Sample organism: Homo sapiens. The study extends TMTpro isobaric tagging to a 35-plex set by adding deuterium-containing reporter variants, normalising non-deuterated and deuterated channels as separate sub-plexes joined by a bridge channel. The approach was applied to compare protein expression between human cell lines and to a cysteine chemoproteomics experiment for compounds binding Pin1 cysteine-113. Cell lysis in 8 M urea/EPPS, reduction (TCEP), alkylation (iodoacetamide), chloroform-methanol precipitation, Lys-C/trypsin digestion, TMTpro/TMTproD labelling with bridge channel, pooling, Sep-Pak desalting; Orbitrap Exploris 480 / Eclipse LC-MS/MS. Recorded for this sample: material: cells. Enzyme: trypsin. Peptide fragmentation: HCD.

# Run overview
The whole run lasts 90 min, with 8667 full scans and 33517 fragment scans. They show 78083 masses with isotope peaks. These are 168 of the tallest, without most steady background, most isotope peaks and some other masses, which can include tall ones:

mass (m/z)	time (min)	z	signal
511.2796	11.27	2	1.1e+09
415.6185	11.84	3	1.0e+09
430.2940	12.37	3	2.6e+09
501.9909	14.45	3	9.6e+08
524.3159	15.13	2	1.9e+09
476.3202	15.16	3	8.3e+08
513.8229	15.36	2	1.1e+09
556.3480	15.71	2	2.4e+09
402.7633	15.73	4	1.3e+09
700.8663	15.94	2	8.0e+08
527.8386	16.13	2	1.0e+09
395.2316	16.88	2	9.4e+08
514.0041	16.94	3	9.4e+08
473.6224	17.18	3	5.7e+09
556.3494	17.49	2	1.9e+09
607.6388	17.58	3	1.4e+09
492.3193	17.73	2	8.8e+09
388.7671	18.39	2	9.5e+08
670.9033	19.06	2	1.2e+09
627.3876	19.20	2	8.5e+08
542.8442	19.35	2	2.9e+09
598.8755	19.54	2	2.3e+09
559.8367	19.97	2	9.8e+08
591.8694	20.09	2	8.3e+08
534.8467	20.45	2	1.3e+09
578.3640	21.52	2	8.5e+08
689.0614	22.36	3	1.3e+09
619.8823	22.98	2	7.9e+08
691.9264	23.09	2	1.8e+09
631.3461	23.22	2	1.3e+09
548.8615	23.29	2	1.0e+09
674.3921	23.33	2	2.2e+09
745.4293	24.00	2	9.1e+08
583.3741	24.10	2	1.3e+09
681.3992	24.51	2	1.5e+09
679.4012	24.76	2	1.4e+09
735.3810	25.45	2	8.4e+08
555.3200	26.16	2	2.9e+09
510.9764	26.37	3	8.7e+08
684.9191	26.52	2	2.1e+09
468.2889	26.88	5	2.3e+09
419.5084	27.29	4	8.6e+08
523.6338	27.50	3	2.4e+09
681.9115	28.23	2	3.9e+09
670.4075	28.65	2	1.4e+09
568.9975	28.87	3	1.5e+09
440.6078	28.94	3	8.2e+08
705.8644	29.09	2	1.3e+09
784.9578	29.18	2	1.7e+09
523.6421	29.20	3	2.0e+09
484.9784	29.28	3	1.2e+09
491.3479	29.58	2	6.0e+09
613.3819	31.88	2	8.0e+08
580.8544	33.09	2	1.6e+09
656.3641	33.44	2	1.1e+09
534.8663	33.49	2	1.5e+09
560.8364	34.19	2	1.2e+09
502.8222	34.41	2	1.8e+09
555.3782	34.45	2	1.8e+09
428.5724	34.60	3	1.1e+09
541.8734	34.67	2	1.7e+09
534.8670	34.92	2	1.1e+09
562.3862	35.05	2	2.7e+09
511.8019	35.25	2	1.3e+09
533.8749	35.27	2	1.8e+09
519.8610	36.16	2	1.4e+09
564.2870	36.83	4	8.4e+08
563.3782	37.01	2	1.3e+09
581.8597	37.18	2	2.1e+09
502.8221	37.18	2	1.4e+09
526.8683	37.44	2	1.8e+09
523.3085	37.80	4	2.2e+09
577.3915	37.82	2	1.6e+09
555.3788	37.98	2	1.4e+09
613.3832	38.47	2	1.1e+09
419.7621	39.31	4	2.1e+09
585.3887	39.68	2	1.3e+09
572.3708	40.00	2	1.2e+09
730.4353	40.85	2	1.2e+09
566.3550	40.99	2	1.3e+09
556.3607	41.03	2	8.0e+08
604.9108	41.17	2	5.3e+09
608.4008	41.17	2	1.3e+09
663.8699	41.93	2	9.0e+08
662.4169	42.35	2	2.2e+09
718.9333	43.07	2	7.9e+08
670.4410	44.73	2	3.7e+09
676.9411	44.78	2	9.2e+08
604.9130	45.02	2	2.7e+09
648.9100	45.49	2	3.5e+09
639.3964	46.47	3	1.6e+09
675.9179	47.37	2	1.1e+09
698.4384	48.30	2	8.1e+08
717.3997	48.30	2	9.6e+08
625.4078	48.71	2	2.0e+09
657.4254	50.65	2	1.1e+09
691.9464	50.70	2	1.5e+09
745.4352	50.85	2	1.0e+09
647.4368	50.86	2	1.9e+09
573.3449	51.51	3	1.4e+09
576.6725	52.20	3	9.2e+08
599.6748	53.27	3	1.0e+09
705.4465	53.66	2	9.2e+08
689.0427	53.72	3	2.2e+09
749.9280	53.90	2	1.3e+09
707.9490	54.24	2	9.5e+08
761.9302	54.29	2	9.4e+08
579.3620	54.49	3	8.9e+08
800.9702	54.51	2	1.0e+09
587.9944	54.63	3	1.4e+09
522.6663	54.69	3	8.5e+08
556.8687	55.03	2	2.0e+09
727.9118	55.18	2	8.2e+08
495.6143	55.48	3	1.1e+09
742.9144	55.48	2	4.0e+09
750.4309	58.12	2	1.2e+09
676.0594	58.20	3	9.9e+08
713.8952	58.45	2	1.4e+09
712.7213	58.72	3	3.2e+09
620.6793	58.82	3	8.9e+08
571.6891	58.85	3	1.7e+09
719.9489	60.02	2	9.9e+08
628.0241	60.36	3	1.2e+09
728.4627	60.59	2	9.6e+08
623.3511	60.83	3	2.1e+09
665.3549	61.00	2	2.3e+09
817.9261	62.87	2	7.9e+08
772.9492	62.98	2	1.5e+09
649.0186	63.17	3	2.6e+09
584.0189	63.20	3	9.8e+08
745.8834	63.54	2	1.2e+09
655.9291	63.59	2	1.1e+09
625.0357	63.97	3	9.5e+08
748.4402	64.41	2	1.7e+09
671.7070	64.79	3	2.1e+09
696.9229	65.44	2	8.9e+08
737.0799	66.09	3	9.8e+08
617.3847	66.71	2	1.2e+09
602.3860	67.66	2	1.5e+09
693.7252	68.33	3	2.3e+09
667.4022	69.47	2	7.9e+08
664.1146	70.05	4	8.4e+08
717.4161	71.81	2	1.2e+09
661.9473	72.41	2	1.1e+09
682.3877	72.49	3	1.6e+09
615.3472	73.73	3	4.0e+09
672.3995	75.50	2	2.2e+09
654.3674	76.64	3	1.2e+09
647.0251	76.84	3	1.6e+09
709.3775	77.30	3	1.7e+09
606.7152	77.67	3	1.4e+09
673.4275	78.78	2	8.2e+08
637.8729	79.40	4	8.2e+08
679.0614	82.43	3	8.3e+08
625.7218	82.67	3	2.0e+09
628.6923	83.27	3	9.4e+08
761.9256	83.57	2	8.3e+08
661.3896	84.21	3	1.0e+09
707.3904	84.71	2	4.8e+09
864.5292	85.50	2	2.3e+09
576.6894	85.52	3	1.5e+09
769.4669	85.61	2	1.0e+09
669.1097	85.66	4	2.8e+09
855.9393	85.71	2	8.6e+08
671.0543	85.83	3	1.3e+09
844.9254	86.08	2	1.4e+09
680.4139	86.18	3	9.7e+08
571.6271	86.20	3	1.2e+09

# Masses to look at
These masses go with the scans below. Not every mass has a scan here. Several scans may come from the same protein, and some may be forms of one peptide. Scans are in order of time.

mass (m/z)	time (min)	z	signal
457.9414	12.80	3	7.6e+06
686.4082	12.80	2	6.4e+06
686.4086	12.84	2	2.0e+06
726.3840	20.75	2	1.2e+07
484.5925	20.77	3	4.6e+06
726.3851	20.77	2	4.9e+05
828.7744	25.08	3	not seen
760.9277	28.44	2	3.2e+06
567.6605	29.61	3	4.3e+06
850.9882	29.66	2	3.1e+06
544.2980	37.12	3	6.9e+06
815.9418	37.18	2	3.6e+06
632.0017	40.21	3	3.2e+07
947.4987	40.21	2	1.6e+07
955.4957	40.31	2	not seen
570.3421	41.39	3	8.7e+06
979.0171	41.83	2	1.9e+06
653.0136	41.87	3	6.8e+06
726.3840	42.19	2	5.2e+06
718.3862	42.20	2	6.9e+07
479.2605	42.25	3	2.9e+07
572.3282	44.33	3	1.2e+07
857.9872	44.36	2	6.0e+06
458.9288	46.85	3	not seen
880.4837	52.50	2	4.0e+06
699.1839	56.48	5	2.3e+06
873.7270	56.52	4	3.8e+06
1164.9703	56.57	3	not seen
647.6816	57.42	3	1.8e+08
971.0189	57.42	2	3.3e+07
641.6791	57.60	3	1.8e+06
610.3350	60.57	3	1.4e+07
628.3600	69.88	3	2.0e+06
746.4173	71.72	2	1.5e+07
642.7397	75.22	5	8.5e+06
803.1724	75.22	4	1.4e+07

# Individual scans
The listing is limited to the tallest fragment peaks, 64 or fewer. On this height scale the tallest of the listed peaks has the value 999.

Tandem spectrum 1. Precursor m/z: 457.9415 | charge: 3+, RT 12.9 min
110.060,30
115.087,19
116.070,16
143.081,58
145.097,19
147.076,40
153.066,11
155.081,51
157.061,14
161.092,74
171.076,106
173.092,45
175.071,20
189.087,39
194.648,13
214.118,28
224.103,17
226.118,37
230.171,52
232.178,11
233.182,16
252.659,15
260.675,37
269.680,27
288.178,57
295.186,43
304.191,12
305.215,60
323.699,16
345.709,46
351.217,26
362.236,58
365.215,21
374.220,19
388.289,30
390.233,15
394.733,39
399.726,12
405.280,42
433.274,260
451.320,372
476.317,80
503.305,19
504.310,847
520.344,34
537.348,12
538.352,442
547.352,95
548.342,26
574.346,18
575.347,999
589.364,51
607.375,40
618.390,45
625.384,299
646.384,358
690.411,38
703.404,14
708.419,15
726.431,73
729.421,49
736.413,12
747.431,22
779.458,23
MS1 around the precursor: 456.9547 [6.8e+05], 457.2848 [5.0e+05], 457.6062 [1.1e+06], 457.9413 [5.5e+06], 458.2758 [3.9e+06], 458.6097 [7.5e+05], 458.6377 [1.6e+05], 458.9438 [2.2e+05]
What each peak is: 451.320 y1 +K[TMTpro] | 538.352 y2 +S | 269.680 y2++ | 625.384 y3 +S | 726.431 y4 +T | 362.236 b1 +[TMTpro]-G | 433.274 b2 +A | 504.310 b3 +A | 575.347 b4 +A | 646.384 b5 +A | 747.431 b6 +T | 520.344 y2-H2O | 260.675 y2-H2O++ | 607.375 y3-H2O | 304.191 y3-H2O++ | 708.419 y4-H2O | 779.458 y5-H2O | 390.233 y5-H2O++ | 729.421 b6-H2O | 405.280 a2 | 476.317 a3 | 547.352 a4 | 618.390 a5 | 115.087 internal AA-CO | 143.081 internal AA | 145.097 internal AT-CO | 147.076 internal SS-CO | 155.081 internal AT-H2O | 157.061 internal SS-H2O | 161.092 internal TS-CO | 171.076 internal TS-H2O | 173.092 internal AT | 175.071 internal SS | 189.087 internal TS | 214.118 internal AAA | 305.215 tag ion
Peptide call: [TMTpro]-GAAAATSSK[TMTpro]
Est. probability: 99%
Source protein: Leydig cell tumor 10 kDa protein homolog (C19orf53, Q9UNZ5)

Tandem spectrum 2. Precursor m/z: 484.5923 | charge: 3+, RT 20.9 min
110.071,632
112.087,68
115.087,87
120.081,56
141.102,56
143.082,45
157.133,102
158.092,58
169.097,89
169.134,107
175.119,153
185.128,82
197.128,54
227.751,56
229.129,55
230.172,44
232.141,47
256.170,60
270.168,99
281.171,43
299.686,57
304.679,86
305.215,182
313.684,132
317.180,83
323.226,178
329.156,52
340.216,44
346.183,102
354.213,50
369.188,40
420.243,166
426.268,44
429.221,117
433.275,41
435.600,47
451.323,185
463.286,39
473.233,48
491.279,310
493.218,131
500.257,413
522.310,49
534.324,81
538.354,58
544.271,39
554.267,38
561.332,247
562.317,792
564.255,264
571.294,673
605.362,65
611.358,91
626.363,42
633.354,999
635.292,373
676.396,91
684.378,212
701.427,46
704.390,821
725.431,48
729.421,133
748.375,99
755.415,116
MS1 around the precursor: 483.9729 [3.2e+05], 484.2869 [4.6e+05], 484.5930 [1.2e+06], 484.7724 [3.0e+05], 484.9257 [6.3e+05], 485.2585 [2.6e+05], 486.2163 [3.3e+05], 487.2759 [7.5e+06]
What each peak is: 175.119 y1 +R | 232.141 y2 +G | 346.183 y3 +N | 493.218 y4 +M[Oxidation] | 564.255 y5 +A | 635.292 y6 +A | 748.375 y7 +L | 420.243 b1 +[TMTpro]-D | 491.279 b2 +A | 562.317 b3 +A | 633.354 b4 +A | 704.390 b5 +A | 158.092 y1-NH3 | 329.156 y3-NH3 | 429.221 y4-CH4SO | 500.257 y5-CH4SO | 571.294 y6-CH4SO | 684.378 y7-CH4SO | 755.415 y8-CH4SO | 463.286 a2 | 534.324 a3 | 605.362 a4 | 676.396 a5 | 115.087 internal AA-CO | 143.082 internal AA | 157.133 internal AL-CO | 185.128 internal AL | 112.087 immonium R-NH3 | 305.215 tag ion
Peptide call: [TMTpro]-DAAAALAAM[Oxidation]NGR
Est. probability: 99%
Source protein: Nucleolysin TIAR (TIAL1, Q01085)

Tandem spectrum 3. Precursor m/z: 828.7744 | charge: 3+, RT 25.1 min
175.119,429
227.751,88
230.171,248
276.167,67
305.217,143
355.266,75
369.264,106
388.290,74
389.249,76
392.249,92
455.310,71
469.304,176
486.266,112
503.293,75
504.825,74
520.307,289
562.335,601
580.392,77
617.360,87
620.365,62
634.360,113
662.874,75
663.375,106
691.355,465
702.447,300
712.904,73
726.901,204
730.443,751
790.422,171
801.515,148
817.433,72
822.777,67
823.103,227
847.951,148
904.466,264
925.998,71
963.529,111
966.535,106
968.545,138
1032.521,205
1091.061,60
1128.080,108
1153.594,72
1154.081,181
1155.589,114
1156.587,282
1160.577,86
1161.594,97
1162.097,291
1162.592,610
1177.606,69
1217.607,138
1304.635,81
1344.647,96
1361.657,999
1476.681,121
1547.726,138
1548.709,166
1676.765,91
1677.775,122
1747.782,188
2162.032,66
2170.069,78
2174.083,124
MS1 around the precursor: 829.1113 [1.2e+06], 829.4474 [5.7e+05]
What each peak is: 175.119 y1 +R | 276.167 y2 +T | 389.249 y3 +L | 503.293 y4 +N | 691.355 y6 +GM | 790.422 y7 +V | 904.466 y8 +N | 1032.521 y9 +Q | 1160.577 y10 +Q | 1217.607 y11 +G | 1304.635 y12 +S | 1361.657 y13 +G | 1476.681 y14 +D | 1547.726 y15 +A | 1676.765 y16 +E | 1747.782 y17 +A | 369.264 b1++ +[TMTpro]-K[TMTpro] | 469.304 b3++ +AE | 504.825 b4++ +A | 562.335 b5++ +D | 634.360 b7++ +GS | 662.874 b8++ +G | 726.901 b9++ +Q | 847.951 b11++ +QN | 925.998 b13++ +VG | 1155.589 b17++ | 486.266 y4-NH3 | 1344.647 y13-NH3 | 822.777 prec-H2O+++ | 823.103 prec-NH3+++ | 305.217 tag ion | 663.375 b8++ M+1 | 1677.775 y16 M+1
Peptide call: [TMTpro]-K[TMTpro]AEADGSGQQNVGMNLTR
Est. probability: 99%
Source protein: Polyhomeotic-like protein 1 (PHC1, P78364)

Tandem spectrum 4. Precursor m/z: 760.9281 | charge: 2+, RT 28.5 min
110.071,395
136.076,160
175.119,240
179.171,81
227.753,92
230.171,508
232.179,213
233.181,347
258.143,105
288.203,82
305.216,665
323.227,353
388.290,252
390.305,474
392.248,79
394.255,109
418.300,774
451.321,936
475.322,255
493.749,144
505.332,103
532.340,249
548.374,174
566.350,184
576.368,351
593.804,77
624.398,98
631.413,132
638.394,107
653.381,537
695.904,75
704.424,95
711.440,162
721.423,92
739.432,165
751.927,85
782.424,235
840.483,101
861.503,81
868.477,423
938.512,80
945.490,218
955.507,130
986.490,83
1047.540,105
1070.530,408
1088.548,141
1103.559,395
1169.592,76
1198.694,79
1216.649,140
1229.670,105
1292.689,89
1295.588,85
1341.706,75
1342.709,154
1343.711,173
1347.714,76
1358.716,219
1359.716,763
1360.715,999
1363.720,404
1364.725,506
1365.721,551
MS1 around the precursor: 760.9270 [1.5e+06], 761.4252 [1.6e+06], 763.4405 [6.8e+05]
What each peak is: 451.321 y1 +K[TMTpro] | 566.350 y2 +D | 653.381 y3 +S | 782.424 y4 +E | 945.490 y5 +Y | 1103.559 y7 +GT | 418.300 b1 +[TMTpro]-L | 475.322 b2 +G | 576.368 b3 +T | 739.432 b4 +Y | 868.477 b5 +E | 955.507 b6 +S | 1070.530 b7 +D | 721.423 b4-H2O | 390.305 a1 | 548.374 a3 | 711.440 a4 | 840.483 a5 | 751.927 prec-H2O++ | 136.076 immonium Y | 305.216 tag ion
Peptide call: [TMTpro]-LGTYESDK[TMTpro]
Est. probability: 99%
Source protein: WD repeat and FYVE domain-containing protein 3 (WDFY3, Q8IZQ1)

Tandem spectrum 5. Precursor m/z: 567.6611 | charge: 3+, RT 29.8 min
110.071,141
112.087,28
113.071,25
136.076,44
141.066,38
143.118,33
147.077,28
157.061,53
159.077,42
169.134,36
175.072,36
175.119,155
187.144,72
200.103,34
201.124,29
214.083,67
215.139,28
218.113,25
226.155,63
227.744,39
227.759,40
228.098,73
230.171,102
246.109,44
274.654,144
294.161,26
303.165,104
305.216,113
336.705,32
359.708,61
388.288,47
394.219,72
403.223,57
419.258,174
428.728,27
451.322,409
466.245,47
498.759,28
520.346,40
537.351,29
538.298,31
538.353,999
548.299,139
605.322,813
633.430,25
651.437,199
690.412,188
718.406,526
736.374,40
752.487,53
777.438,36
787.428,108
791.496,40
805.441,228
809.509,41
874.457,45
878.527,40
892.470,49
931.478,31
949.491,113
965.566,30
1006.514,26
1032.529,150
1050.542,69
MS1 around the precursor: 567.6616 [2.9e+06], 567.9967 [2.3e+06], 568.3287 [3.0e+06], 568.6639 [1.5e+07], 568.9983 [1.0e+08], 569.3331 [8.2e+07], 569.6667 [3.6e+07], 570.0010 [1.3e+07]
What each peak is: 451.322 y1 +K[TMTpro] | 538.353 y2 +S | 651.437 y3 +L | 752.487 y4 +T | 809.509 y5 +G | 419.258 b1 +[TMTpro]-N | 548.299 b2 +E | 605.322 b3 +G | 718.406 b4 +L | 805.441 b5 +S | 892.470 b6 +S | 949.491 b7 +G | 1050.542 b8 +T | 520.346 y2-H2O | 633.430 y3-H2O | 791.496 y5-H2O | 878.527 y6-H2O | 965.566 y7-H2O | 787.428 b5-H2O | 874.457 b6-H2O | 931.478 b7-H2O | 1032.529 b8-H2O | 690.412 a4 | 777.438 a5 | 141.066 internal GT-H2O | 147.077 internal SS-CO | 157.061 internal SS-H2O | 159.077 internal GT | 175.072 internal SS | 187.144 internal TL-CO | 201.124 internal LS | 215.139 internal TL | 228.098 internal SGT-H2O | 246.109 internal SGT | 305.216 tag ion
Peptide call: [TMTpro]-NEGLSSGTLSK[TMTpro]
Est. probability: 99%
Source protein: Triple functional domain protein (TRIO, O75962)

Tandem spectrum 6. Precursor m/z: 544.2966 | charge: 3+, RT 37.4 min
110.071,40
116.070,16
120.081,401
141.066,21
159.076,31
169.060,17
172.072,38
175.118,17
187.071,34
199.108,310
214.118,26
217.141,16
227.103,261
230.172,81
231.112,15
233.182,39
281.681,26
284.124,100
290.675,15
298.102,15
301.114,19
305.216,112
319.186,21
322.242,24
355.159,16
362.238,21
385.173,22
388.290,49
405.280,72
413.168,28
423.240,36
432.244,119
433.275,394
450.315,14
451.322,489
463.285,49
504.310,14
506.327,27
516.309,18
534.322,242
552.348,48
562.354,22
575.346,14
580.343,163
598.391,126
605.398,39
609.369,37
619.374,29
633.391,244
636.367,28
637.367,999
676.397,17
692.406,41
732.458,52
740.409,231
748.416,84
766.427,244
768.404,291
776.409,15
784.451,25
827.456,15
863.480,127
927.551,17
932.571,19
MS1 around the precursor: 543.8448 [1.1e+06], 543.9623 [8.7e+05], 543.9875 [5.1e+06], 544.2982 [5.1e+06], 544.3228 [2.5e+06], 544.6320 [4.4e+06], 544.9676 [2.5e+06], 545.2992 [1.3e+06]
What each peak is: 451.322 y1 +K[TMTpro] | 766.427 y4 +EGE | 863.480 y5 +P | 432.244 y5++ | 433.275 b1 +[TMTpro]-Q | 580.343 b2 +F | 637.367 b3 +G | 768.404 b4 +M | 562.354 y2-H2O | 281.681 y2-H2O++ | 619.374 y3-H2O | 748.416 y4-H2O | 423.240 y5-H2O++ | 405.280 a1 | 552.348 a2 | 609.369 a3 | 740.409 a4 | 159.076 internal EG-CO | 169.060 internal EG-H2O | 187.071 internal EG | 199.108 internal PE-CO | 227.103 internal PE | 284.124 internal PEG | 413.168 internal PEGE | 120.081 immonium F | 305.216 tag ion
Peptide call: [TMTpro]-QFGMPEGEK[TMTpro]
Est. probability: 99%
Source protein: TBC1 domain family member 9B (TBC1D9B, Q66K14)
Looks chimeric with: [TMTpro]-GTAVVNGEFK[TMTpro] (3+), giving 463.285 b2 | 534.322 b3 | 598.391 y2 | 633.391 b4 | 732.458 b5 | 784.451 y4

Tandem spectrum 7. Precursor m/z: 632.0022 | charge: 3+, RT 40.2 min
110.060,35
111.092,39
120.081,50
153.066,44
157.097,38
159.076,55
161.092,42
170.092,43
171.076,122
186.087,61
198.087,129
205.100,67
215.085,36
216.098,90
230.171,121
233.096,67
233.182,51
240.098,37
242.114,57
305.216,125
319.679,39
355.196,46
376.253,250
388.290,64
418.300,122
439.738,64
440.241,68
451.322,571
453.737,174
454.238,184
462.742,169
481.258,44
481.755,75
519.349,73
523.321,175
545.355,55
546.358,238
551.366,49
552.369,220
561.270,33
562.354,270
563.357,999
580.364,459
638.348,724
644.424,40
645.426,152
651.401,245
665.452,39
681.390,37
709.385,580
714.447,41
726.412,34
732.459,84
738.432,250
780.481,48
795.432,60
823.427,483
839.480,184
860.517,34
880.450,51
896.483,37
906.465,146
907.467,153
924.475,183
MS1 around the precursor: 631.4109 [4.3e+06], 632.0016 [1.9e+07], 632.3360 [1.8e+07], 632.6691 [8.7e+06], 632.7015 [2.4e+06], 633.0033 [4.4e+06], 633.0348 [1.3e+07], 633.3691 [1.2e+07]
What each peak is: 451.322 y1 +K[TMTpro] | 580.364 y2 +E | 651.401 y3 +A | 738.432 y4 +S | 839.480 y5 +T | 376.253 b1 +[TMTpro]-A | 523.321 b2 +F | 638.348 b3 +D | 709.385 b4 +A | 823.427 b5 +N | 924.475 b6 +T | 562.354 y2-H2O | 906.465 b6-H2O | 681.390 a4 | 795.432 a5 | 896.483 a6 | 159.076 internal SA | 186.087 internal AN | 198.087 internal NT-H2O | 205.100 internal TM-CO | 215.085 internal TM-H2O | 216.098 internal NT | 233.096 internal TM | 120.081 immonium F | 305.216 tag ion | 907.467 b6-H2O M+1
Peptide call: [TMTpro]-AFDANTMTSAEK[TMTpro]
Est. probability: 99%
Source protein: E3 ubiquitin-protein ligase Midline-1 (MID1, O15344)

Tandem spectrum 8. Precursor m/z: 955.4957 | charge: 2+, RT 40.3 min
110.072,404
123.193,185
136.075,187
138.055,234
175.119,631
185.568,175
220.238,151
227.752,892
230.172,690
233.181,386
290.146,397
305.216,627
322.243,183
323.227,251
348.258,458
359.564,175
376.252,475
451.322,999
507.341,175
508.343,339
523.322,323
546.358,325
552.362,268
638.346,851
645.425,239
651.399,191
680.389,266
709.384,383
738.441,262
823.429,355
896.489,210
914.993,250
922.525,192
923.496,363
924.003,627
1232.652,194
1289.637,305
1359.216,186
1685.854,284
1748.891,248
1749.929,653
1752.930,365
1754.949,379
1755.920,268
Compared with scan 7, the neutral mass is about 15.99 Da heavier. The peaks in common include that scan's b1, b2, b3, b4, b5, y1, y3 and y4.
What each peak is: 451.322 y1 +K[TMTpro] | 651.399 y3 +AE | 738.441 y4 +S | 376.252 b1 +[TMTpro]-A | 523.322 b2 +F | 638.346 b3 +D | 709.384 b4 +A | 823.429 b5 +N | 348.258 a1 | 923.496 prec-CH4SO++ | 305.216 tag ion | 924.003 prec-CH4SO++ M+1
Peptide call: [TMTpro]-AFDANTM[Oxidation]TSAEK[TMTpro]
Est. probability: 99%
Source protein: E3 ubiquitin-protein ligase Midline-1 (MID1, O15344)

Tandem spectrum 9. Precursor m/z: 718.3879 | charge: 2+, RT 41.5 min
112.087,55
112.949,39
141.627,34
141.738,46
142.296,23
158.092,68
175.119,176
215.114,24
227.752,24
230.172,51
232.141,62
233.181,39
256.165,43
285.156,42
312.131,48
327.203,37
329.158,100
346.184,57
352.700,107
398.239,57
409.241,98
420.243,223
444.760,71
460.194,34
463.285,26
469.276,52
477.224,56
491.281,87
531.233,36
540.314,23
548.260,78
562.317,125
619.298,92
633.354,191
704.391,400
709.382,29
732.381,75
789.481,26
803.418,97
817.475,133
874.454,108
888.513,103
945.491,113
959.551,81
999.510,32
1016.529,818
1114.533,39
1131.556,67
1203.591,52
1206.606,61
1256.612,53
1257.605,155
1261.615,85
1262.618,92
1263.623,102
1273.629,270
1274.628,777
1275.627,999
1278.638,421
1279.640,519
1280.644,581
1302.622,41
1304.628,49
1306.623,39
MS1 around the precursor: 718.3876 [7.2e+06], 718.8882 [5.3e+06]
Against scan 2, the neutral mass is about 15.99 Da lighter. The peaks in common include that scan's b1, b2, b3, b4, b5, y1, y2 and y3. Moved by the same mass: scan 2's y4 to 477.224, y5 to 548.260, y6 to 619.298, y7 to 732.381.
What each peak is: 175.119 y1 +R | 232.141 y2 +G | 346.184 y3 +N | 477.224 y4 +M | 548.260 y5 +A | 619.298 y6 +A | 732.381 y7 +L | 803.418 y8 +A | 874.454 y9 +A | 945.491 y10 +A | 1016.529 y11 +A | 420.243 b1 +[TMTpro]-D | 491.281 b2 +A | 562.317 b3 +A | 633.354 b4 +A | 704.391 b5 +A | 817.475 b6 +L | 888.513 b7 +A | 959.551 b8 +A | 158.092 y1-NH3 | 215.114 y2-NH3 | 329.158 y3-NH3 | 460.194 y4-NH3 | 531.233 y5-NH3 | 999.510 y11-NH3 | 463.285 a2 | 789.481 a6 | 709.382 prec-H2O++ | 256.165 internal AAL | 285.156 internal AAAA | 327.203 internal AAAL | 112.087 immonium R-NH3
Peptide call: [TMTpro]-DAAAALAAMNGR
Est. probability: 99%
Source protein: Nucleolysin TIAR (TIAL1, Q01085)

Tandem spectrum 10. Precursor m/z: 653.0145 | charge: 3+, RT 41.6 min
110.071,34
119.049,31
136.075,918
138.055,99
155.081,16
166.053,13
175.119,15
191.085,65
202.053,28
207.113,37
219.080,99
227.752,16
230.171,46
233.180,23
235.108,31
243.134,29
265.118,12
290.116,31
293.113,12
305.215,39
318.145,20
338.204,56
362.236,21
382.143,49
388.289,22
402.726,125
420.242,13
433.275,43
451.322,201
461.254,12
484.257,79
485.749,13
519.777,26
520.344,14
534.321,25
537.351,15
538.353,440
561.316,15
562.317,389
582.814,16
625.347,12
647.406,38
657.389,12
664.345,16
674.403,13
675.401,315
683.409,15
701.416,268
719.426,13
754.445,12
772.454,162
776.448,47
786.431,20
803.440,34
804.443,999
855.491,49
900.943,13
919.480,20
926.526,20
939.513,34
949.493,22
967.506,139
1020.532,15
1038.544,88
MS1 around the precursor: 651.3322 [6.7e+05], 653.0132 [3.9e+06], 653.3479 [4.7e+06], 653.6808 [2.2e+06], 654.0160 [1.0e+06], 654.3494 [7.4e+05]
What each peak is: 451.322 y1 +K[TMTpro] | 538.353 y2 +S | 701.416 y3 +Y | 772.454 y4 +A | 919.480 y5 +M[Oxidation] | 362.236 b1 +[TMTpro]-G | 433.275 b2 +A | 562.317 b3 +E | 675.401 b4 +I | 804.443 b5 +E | 967.506 b6 +Y | 1038.544 b7 +A | 520.344 y2-H2O | 683.409 y3-H2O | 754.445 y4-H2O | 855.491 y5-CH4SO | 926.526 y6-CH4SO | 657.389 b4-H2O | 786.431 b5-H2O | 949.493 b6-H2O | 1020.532 b7-H2O | 534.321 a3 | 647.406 a4 | 776.448 a5 | 939.513 a6 | 191.085 internal AM[Oxidation]-CO | 207.113 internal YA-CO | 219.080 internal AM[Oxidation] | 235.108 internal YA | 243.134 internal EI | 265.118 internal EY-CO | 290.116 internal AM[Oxidation]A | 293.113 internal EY | 382.143 internal YAM[Oxidation] | 136.075 immonium Y | 305.215 tag ion
Peptide call: [TMTpro]-GAEIEYAM[Oxidation]AYSK[TMTpro]
Est. probability: 99%
Source protein: Myeloid-derived growth factor (MYDGF, Q969H8)

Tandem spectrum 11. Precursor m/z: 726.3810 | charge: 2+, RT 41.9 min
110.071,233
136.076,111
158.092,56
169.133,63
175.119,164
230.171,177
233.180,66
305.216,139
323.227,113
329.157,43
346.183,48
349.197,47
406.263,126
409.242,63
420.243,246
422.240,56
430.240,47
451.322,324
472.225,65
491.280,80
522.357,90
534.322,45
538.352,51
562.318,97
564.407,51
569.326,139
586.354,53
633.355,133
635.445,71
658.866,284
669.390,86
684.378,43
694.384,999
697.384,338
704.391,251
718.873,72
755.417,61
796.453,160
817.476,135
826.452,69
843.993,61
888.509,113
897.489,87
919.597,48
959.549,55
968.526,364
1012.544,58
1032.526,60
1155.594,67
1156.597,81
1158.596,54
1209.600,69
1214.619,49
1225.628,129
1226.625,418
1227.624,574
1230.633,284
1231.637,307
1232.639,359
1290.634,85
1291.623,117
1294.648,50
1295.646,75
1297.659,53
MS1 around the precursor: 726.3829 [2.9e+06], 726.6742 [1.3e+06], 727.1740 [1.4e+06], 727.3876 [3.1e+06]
Same neutral mass as scan 2, at another charge, but 21 min later. Shared peaks include that scan's b1, b2, b3, b4, b5, y1 and y3.
What each peak is: 175.119 y1 +R | 346.183 y3 +NG | 1032.526 y11 | 420.243 b1 +[TMTpro]-D | 491.280 b2 +A | 562.318 b3 +A | 633.355 b4 +A | 704.391 b5 +A | 817.476 b6 +L | 888.509 b7 +A | 959.549 b8 +A | 158.092 y1-NH3 | 329.157 y3-NH3 | 684.378 y7-CH4SO | 755.417 y8-CH4SO | 826.452 y9-CH4SO | 897.489 y10-CH4SO | 968.526 y11-CH4SO | 534.322 a3 | 694.384 prec-CH4SO++ | 305.216 tag ion
Peptide call: [TMTpro]-DAAAALAAM[Oxidation]NGR
Est. probability: 99%
Source protein: Nucleolysin TIAR (TIAL1, Q01085)

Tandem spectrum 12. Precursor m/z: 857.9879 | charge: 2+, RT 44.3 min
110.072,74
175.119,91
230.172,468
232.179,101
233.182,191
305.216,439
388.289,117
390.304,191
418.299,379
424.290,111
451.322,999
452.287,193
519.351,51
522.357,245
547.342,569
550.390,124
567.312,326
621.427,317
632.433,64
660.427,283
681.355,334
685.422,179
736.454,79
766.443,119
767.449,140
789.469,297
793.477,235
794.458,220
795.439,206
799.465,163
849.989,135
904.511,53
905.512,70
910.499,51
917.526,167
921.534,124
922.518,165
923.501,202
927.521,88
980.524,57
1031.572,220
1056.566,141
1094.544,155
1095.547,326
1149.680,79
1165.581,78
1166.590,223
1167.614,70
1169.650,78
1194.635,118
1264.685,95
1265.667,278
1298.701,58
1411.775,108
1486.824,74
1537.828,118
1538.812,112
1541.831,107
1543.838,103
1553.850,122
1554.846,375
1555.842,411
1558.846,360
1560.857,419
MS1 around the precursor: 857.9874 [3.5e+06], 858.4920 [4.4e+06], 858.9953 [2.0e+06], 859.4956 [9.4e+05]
What each peak is: 451.322 y1 +K[TMTpro] | 550.390 y2 +V | 621.427 y3 +A | 736.454 y4 +D | 793.477 y5 +G | 921.534 y6 +Q | 452.287 b1 +[TMTpro]-F | 567.312 b2 +D | 681.355 b3 +N | 1094.544 b7 | 1165.581 b8 +A | 904.511 y6-NH3 | 424.290 a1 | 305.216 tag ion
Peptide call: [TMTpro]-FDNIQGDAVK[TMTpro]
Est. probability: 99%
Source protein: Trafficking protein particle complex subunit 12 (TRAPPC12, Q8WVT3)

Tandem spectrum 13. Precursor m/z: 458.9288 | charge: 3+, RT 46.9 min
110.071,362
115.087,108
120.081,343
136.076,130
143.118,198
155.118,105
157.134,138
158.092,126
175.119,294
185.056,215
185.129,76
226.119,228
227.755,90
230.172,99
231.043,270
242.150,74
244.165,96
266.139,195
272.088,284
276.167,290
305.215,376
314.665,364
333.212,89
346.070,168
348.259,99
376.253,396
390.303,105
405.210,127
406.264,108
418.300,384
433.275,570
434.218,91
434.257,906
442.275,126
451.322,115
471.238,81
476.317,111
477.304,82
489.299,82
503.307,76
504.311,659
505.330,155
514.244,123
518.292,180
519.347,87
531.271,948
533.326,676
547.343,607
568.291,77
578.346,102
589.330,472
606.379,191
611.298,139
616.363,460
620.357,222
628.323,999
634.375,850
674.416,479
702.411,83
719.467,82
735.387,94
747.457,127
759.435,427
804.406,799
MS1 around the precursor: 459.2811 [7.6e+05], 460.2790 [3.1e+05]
What each peak is: 175.119 y1 +R | 434.218 y3 +QM | 531.271 y4 +P | 266.139 y4++ | 628.323 y5 +P | 314.665 y5++ | 418.300 b1 +[TMTpro]-L | 547.343 b2 +E | 634.375 b3 +S | 747.457 b4 +L | 158.092 y1-NH3 | 514.244 y4-NH3 | 611.298 y5-NH3 | 616.363 b3-H2O | 390.303 a1 | 519.347 a2 | 606.379 a3 | 719.467 a4 | 305.215 tag ion
Peptide call: [TMTpro]-LESLPPQMR
Est. probability: 99%
Source protein: Protein flightless-1 homolog (FLII, Q13045)

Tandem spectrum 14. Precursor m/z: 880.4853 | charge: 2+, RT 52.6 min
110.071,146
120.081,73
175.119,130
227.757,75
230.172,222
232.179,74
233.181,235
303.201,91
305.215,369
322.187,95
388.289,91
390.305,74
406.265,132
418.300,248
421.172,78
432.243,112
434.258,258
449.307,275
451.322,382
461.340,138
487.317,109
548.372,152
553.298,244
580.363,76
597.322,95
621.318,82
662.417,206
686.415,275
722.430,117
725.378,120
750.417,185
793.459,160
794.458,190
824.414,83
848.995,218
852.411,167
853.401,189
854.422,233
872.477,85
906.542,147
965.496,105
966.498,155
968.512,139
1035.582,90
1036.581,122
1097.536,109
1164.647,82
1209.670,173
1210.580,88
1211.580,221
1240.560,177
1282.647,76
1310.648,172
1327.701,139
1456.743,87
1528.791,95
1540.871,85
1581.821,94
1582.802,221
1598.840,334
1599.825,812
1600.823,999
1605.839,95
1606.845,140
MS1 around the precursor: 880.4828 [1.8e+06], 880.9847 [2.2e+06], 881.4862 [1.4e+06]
What each peak is: none
Peptide call: no reliable match

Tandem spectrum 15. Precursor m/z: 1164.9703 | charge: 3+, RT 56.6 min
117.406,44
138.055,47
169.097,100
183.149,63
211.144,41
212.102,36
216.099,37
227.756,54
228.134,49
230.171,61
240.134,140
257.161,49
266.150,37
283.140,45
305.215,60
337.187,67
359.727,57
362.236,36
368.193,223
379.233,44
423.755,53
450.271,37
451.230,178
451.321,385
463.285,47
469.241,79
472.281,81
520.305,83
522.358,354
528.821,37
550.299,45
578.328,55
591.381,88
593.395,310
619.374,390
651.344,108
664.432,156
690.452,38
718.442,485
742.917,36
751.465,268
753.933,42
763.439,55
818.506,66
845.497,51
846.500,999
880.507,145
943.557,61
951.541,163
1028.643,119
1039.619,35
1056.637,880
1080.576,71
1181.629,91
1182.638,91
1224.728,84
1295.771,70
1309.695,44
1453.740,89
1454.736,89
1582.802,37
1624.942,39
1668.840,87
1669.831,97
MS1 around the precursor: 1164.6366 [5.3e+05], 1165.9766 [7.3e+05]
What each peak is: 451.321 y1 +K[TMTpro] | 522.358 y2 +A | 593.395 y3 +A | 664.432 y4 +A | 751.465 y5 +S | 880.507 y6 +E | 951.541 y7 +A | 1181.629 y9 +TE | 1309.695 y10 +Q | 1453.740 y12 +GS | 1668.840 y14 +SQ | 362.236 b1 +[TMTpro]-G | 463.285 b2 +T | 520.305 b3 +G | 619.374 b4 +V | 718.442 b5 +V | 846.500 b6 +Q | 943.557 b7 +P | 1056.637 b8 +L | 1224.728 b10 +PA | 1295.771 b11 +A | 1039.619 b8-NH3 | 591.381 a4 | 690.452 a5 | 818.506 a6 | 1028.643 a8 | 169.097 internal PA | 183.149 internal PL-CO | 211.144 internal PL | 216.099 internal SQ | 228.134 internal VQ | 240.134 internal PAA | 368.193 internal PAAQ | 379.233 internal PLPA | 450.271 internal PLPAA | 469.241 internal PAAQT | 578.328 internal PLPAAQ | 305.215 tag ion | 1182.638 y9 M+1 | 1454.736 y12 M+1 | 1669.831 y14 M+1
Peptide call: [TMTpro]-GTGVVQPLPAAQTVTVSQGSQTEAESAAAK[TMTpro] via the M+1 peak
Est. probability: 95%
Source protein: Polyhomeotic-like protein 1 (PHC1, P78364)

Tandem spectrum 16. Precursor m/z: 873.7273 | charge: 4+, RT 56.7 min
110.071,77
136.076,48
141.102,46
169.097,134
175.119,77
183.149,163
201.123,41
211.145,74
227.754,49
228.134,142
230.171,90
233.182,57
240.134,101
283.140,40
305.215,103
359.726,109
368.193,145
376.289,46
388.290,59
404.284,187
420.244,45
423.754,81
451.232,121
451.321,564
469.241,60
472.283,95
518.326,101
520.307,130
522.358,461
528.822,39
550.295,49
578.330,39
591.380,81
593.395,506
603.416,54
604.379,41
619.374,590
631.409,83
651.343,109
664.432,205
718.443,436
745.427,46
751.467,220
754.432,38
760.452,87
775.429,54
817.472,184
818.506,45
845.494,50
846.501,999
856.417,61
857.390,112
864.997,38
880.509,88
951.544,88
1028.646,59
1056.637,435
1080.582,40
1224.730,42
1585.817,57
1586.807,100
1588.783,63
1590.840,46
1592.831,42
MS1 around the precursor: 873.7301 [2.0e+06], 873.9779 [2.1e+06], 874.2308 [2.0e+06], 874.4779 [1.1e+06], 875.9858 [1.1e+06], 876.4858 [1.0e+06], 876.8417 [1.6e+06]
What each peak is: 451.321 y1 +K[TMTpro] | 522.358 y2 +A | 593.395 y3 +A | 664.432 y4 +A | 751.467 y5 +S | 880.509 y6 +E | 951.544 y7 +A | 1080.582 y8 +E | 520.307 b3 +[TMTpro]-GTG | 619.374 b4 +V | 718.443 b5 +V | 846.501 b6 +Q | 1056.637 b8 +PL | 1224.730 b10 +PA | 591.380 a4 | 818.506 a6 | 1028.646 a8 | 141.102 internal PA-CO | 169.097 internal PA | 183.149 internal PL-CO | 201.123 internal TV | 211.145 internal PL | 228.134 internal VQ | 240.134 internal PAA | 368.193 internal PAAQ | 469.241 internal PAAQT | 578.330 internal PLPAAQ | 305.215 tag ion
Peptide call: [TMTpro]-GTGVVQPLPAAQTVTVSQGSQTEAESAAAK[TMTpro]
Est. probability: 90%
Source protein: Polyhomeotic-like protein 1 (PHC1, P78364)

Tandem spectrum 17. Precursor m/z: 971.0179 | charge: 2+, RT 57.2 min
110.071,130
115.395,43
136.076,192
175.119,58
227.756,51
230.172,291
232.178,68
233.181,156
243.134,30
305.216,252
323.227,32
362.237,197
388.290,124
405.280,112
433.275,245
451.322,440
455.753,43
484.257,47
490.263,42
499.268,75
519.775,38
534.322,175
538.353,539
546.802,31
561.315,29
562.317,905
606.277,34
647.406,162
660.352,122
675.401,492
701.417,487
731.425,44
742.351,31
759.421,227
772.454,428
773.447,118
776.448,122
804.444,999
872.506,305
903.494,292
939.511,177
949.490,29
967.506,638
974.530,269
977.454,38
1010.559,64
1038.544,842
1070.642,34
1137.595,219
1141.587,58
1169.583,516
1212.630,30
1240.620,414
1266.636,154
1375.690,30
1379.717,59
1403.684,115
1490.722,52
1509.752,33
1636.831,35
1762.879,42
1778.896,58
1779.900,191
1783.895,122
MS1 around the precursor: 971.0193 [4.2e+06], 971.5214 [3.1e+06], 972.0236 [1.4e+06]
Relative to scan 10, this peptide measures about 16.00 Da lighter. Shared peaks include scan 10's b4, b5, b6, b7, y1, y2, y3 and y4. Moved by the same mass: scan 10's y5 to 903.494.
What each peak is: 451.322 y1 +K[TMTpro] | 538.353 y2 +S | 701.417 y3 +Y | 772.454 y4 +A | 903.494 y5 +M | 974.530 y6 +A | 1137.595 y7 +Y | 1266.636 y8 +E | 1379.717 y9 +I | 362.237 b1 +[TMTpro]-G | 433.275 b2 +A | 562.317 b3 +E | 675.401 b4 +I | 804.444 b5 +E | 967.506 b6 +Y | 1038.544 b7 +A | 1169.583 b8 +M | 1240.620 b9 +A | 1403.684 b10 +Y | 1490.722 b11 +S | 949.490 b6-H2O | 405.280 a2 | 534.322 a3 | 647.406 a4 | 776.448 a5 | 939.511 a6 | 1141.587 a8 | 1212.630 a9 | 1375.690 a10 | 243.134 internal EI | 136.076 immonium Y | 305.216 tag ion
Peptide call: [TMTpro]-GAEIEYAMAYSK[TMTpro]
Est. probability: 99%
Source protein: Myeloid-derived growth factor (MYDGF, Q969H8)

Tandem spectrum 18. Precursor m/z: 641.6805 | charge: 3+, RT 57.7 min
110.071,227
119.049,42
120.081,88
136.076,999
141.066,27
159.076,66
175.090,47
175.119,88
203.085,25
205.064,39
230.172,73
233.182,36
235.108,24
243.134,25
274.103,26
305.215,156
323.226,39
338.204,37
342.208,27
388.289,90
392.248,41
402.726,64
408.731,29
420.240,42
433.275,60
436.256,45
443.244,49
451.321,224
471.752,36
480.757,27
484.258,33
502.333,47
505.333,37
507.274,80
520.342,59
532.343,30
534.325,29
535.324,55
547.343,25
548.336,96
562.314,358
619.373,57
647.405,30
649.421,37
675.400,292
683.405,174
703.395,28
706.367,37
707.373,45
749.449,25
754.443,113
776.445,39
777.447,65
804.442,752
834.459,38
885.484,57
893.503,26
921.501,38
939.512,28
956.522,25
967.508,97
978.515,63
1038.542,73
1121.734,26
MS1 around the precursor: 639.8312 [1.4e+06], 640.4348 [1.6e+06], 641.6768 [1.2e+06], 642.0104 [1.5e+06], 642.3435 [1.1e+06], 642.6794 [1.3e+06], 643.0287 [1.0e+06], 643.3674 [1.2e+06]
Against scan 17, this peptide measures about 18.00 Da lighter. The peaks in common include that scan's b2, b3, b4, b5, b6, b7 and y1. Moved by the same mass: scan 17's y2 to 520.342, y3 to 683.405, y4 to 754.443, y5 to 885.484, y6 to 956.522.
What each peak is: 451.321 y1 +K[TMTpro] | 520.342 y2 +S[Dehydrated] | 683.405 y3 +Y | 342.208 y3++ | 754.443 y4 +A | 885.484 y5 +M | 443.244 y5++ | 956.522 y6 +A | 433.275 b2 +[TMTpro]-GA | 562.314 b3 +E | 675.400 b4 +I | 804.442 b5 +E | 967.508 b6 +Y | 1038.542 b7 +A | 502.333 y2-H2O | 534.325 a3 | 647.405 a4 | 776.445 a5 | 939.512 a6 | 175.090 internal AM-CO | 203.085 internal AM | 235.108 internal YA | 243.134 internal EI | 136.076 immonium Y | 305.215 tag ion
Peptide call: [TMTpro]-GAEIEYAMAYS[Dehydrated]K[TMTpro]
Est. probability: 90%
Source protein: Myeloid-derived growth factor (MYDGF, Q969H8)

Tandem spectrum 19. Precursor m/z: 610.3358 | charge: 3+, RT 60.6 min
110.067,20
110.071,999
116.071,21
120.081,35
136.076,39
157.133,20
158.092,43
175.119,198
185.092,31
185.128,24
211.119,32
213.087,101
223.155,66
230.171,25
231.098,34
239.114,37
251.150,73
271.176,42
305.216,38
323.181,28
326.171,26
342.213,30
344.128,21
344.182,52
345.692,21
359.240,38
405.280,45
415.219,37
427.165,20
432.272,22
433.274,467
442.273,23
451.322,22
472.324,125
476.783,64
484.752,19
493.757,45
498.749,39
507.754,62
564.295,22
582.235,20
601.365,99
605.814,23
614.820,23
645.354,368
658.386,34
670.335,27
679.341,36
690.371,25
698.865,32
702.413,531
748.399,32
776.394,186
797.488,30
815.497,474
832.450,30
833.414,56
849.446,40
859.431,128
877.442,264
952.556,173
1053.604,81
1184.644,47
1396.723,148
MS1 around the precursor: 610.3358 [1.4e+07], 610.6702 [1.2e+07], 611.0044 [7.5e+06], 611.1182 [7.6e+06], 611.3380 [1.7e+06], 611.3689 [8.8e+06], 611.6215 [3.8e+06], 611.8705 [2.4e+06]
What each peak is: 175.119 y1 +R | 359.240 y3 +AL | 472.324 y4 +L | 601.365 y5 +E | 702.413 y6 +T | 815.497 y7 +L | 952.556 y8 +H | 476.783 y8++ | 1053.604 y9 +T | 1184.644 y10 +M | 1396.723 y12 +PD | 698.865 y12++ | 433.274 b1 +[TMTpro]-Q | 645.354 b3 +PD | 776.394 b4 +M | 877.442 b5 +T | 507.754 b6++ +H | 564.295 b7++ +L | 614.820 b8++ +T | 679.341 b9++ +E | 158.092 y1-NH3 | 271.176 y2-NH3 | 342.213 y3-NH3 | 797.488 y7-H2O | 859.431 b5-H2O | 498.749 b6-H2O++ | 605.814 b8-H2O++ | 670.335 b9-H2O++ | 405.280 a1 | 748.399 a4 | 849.446 a5 | 157.133 internal LA-CO | 185.092 internal PD-CO | 185.128 internal LA | 211.119 internal TH-CO | 213.087 internal PD | 223.155 internal HL-CO | 231.098 internal TE | 239.114 internal TH | 251.150 internal HL | 326.171 internal LTE-H2O | 344.128 internal PDM | 344.182 internal LTE | 415.219 internal TELA | 582.235 internal PDMTH | 110.071 immonium H | 305.216 tag ion
Peptide call: [TMTpro]-QPDMTHLTELALR
Est. probability: 99%
Source protein: VPS35 endosomal protein-sorting factor-like (VPS35L, Q7Z3J2)

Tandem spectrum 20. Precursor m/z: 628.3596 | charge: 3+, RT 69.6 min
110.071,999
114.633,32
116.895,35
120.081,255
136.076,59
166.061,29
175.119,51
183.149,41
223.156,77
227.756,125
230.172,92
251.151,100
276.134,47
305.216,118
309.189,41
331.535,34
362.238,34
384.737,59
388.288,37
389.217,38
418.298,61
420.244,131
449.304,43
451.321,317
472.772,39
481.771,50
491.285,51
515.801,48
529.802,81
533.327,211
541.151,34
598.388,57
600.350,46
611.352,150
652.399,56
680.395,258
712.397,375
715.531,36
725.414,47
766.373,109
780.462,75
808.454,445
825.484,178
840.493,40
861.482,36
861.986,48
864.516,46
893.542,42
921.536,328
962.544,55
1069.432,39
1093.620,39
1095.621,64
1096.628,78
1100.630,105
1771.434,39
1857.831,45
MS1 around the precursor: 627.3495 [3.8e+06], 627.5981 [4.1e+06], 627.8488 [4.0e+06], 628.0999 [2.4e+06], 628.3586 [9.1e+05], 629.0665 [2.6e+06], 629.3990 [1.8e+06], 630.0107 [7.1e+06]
What each peak is: 451.321 y1 +K[TMTpro] | 611.352 y2 +C[Carbamidomethyl] | 712.397 y3 +T | 825.484 y4 +L | 962.544 y5 +H | 481.771 y5++ | 420.244 b1 +[TMTpro]-D | 533.327 b2 +I | 680.395 b3 +F | 808.454 b4 +Q | 921.536 b5 +L | 529.802 b6++ +H | 472.772 y5-H2O++ | 652.399 a3 | 780.462 a4 | 893.542 a5 | 223.156 internal LH-CO | 251.151 internal LH | 276.134 internal FQ | 389.217 internal IFQ | 110.071 immonium H | 120.081 immonium F | 305.216 tag ion
Peptide call: [TMTpro]-DIFQLHLTC[Carbamidomethyl]K[TMTpro]
Est. probability: 99%
Source protein: Phosphatidylinositol-3,5-bisphosphate 3-phosphatase MTMR3 (MTMR3, Q13615)

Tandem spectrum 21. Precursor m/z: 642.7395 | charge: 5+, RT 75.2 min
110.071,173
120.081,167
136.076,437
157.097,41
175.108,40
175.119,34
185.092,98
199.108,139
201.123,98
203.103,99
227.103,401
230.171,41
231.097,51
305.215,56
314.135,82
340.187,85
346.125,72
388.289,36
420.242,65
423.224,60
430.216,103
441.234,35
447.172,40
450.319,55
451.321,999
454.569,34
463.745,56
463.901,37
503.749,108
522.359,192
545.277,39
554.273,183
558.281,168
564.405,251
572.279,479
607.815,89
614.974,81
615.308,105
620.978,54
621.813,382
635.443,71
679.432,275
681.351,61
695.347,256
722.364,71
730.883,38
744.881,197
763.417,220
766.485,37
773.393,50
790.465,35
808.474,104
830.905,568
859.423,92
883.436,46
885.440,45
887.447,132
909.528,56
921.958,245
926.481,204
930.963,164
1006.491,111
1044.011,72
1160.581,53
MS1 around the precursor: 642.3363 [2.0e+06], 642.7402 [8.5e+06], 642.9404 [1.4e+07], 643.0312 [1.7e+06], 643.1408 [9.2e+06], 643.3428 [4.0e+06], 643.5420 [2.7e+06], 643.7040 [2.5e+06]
What each peak is: 451.321 y1 +K[TMTpro] | 564.405 y2 +I | 679.432 y3 +D | 808.474 y4 +E | 909.528 y5 +T | 420.242 b1 +[TMTpro]-D | 722.364 b4 +TSN | 859.423 b5 +H | 430.216 b5++ | 1006.491 b6 +F | 503.749 b6++ | 572.279 b7++ +H | 621.813 b8++ +V | 695.347 b9++ +F | 463.901 b9+++ | 744.881 b10++ +V | 773.393 b11++ +G | 830.905 b12++ +D | 554.273 b12+++ | 887.447 b13++ +L | 930.963 b14++ +S | 620.978 b14+++ | 1044.011 b16++ +PE | 790.465 y4-H2O | 921.958 b14-H2O++ | 157.097 internal VG | 175.108 internal TT-CO | 185.092 internal SP | 199.108 internal PE-CO | 201.123 internal LS | 203.103 internal TT | 227.103 internal PE | 231.097 internal TE | 314.135 internal SPE | 340.187 internal PEI | 346.125 internal TED | 441.234 internal PEIT | 447.172 internal TTED | 110.071 immonium H | 120.081 immonium F | 305.215 tag ion
Peptide call: [TMTpro]-DTSNHFHVFVGDLSPEITTEDIK[TMTpro]
Est. probability: 99%
Source protein: Nucleolysin TIAR (TIAL1, Q01085)

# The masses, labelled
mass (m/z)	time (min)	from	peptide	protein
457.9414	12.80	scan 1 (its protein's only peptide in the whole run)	[TMTpro]-GAAAATSSK[TMTpro]	C19orf53 (rests on one peptide)
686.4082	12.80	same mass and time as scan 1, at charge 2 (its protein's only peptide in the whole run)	[TMTpro]-GAAAATSSK[TMTpro]	C19orf53 (rests on one peptide)
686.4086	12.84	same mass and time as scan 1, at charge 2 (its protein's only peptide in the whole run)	[TMTpro]-GAAAATSSK[TMTpro]	C19orf53 (rests on one peptide)
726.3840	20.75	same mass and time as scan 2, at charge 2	[TMTpro]-DAAAALAAM[Oxidation]NGR	TIAL1
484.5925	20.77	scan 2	[TMTpro]-DAAAALAAM[Oxidation]NGR	TIAL1
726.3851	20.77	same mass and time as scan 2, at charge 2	[TMTpro]-DAAAALAAM[Oxidation]NGR	TIAL1
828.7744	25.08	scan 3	[TMTpro]-K[TMTpro]AEADGSGQQNVGMNLTR	PHC1
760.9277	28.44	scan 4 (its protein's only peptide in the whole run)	[TMTpro]-LGTYESDK[TMTpro]	WDFY3 (rests on one peptide)
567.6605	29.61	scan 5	[TMTpro]-NEGLSSGTLSK[TMTpro]	TRIO
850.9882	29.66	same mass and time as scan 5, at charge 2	[TMTpro]-NEGLSSGTLSK[TMTpro]	TRIO
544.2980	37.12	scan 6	[TMTpro]-QFGMPEGEK[TMTpro]	TBC1D9B
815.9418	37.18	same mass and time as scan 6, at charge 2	[TMTpro]-QFGMPEGEK[TMTpro]	TBC1D9B
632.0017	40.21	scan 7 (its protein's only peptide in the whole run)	[TMTpro]-AFDANTMTSAEK[TMTpro]	MID1 (rests on one peptide)
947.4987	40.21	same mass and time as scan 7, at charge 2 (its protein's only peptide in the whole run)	[TMTpro]-AFDANTMTSAEK[TMTpro]	MID1 (rests on one peptide)
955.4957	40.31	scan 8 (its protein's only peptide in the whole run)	[TMTpro]-AFDANTM[Oxidation]TSAEK[TMTpro]	MID1 (rests on one peptide)
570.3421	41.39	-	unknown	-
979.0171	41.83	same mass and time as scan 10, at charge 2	[TMTpro]-GAEIEYAM[Oxidation]AYSK[TMTpro]	MYDGF
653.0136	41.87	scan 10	[TMTpro]-GAEIEYAM[Oxidation]AYSK[TMTpro]	MYDGF
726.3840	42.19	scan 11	[TMTpro]-DAAAALAAM[Oxidation]NGR	TIAL1
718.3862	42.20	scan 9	[TMTpro]-DAAAALAAMNGR	TIAL1
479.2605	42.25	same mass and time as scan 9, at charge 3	[TMTpro]-DAAAALAAMNGR	TIAL1
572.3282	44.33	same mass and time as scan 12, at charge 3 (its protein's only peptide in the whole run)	[TMTpro]-FDNIQGDAVK[TMTpro]	TRAPPC12 (rests on one peptide)
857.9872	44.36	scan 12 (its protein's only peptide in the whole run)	[TMTpro]-FDNIQGDAVK[TMTpro]	TRAPPC12 (rests on one peptide)
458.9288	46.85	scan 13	[TMTpro]-LESLPPQMR	FLII
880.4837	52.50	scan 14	unknown	-
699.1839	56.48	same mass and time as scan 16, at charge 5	[TMTpro]-GTGVVQPLPAAQTVTVSQGSQTEAESAAAK[TMTpro]	PHC1
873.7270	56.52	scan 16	[TMTpro]-GTGVVQPLPAAQTVTVSQGSQTEAESAAAK[TMTpro]	PHC1
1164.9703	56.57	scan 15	[TMTpro]-GTGVVQPLPAAQTVTVSQGSQTEAESAAAK[TMTpro] via the M+1 peak	PHC1
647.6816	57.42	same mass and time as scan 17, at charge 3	[TMTpro]-GAEIEYAMAYSK[TMTpro]	MYDGF
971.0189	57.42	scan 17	[TMTpro]-GAEIEYAMAYSK[TMTpro]	MYDGF
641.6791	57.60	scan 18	[TMTpro]-GAEIEYAMAYS[Dehydrated]K[TMTpro]	MYDGF
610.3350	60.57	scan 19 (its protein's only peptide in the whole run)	[TMTpro]-QPDMTHLTELALR	VPS35L (rests on one peptide)
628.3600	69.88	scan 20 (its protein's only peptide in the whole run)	[TMTpro]-DIFQLHLTC[Carbamidomethyl]K[TMTpro]	MTMR3 (rests on one peptide)
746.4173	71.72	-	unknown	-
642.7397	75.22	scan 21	[TMTpro]-DTSNHFHVFVGDLSPEITTEDIK[TMTpro]	TIAL1
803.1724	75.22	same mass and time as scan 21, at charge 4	[TMTpro]-DTSNHFHVFVGDLSPEITTEDIK[TMTpro]	TIAL1

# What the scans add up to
- Scans 2, 9, 11 and 21: 2 peptides of Nucleolysin TIAR (TIAL1, Q01085). These scans cover residues 60-71 and 92-114 of its 375 residues.
- Scans 3, 15 and 16: 2 peptides of Polyhomeotic-like protein 1 (PHC1, P78364). These scans cover residues 308-355 of its 1004 residues.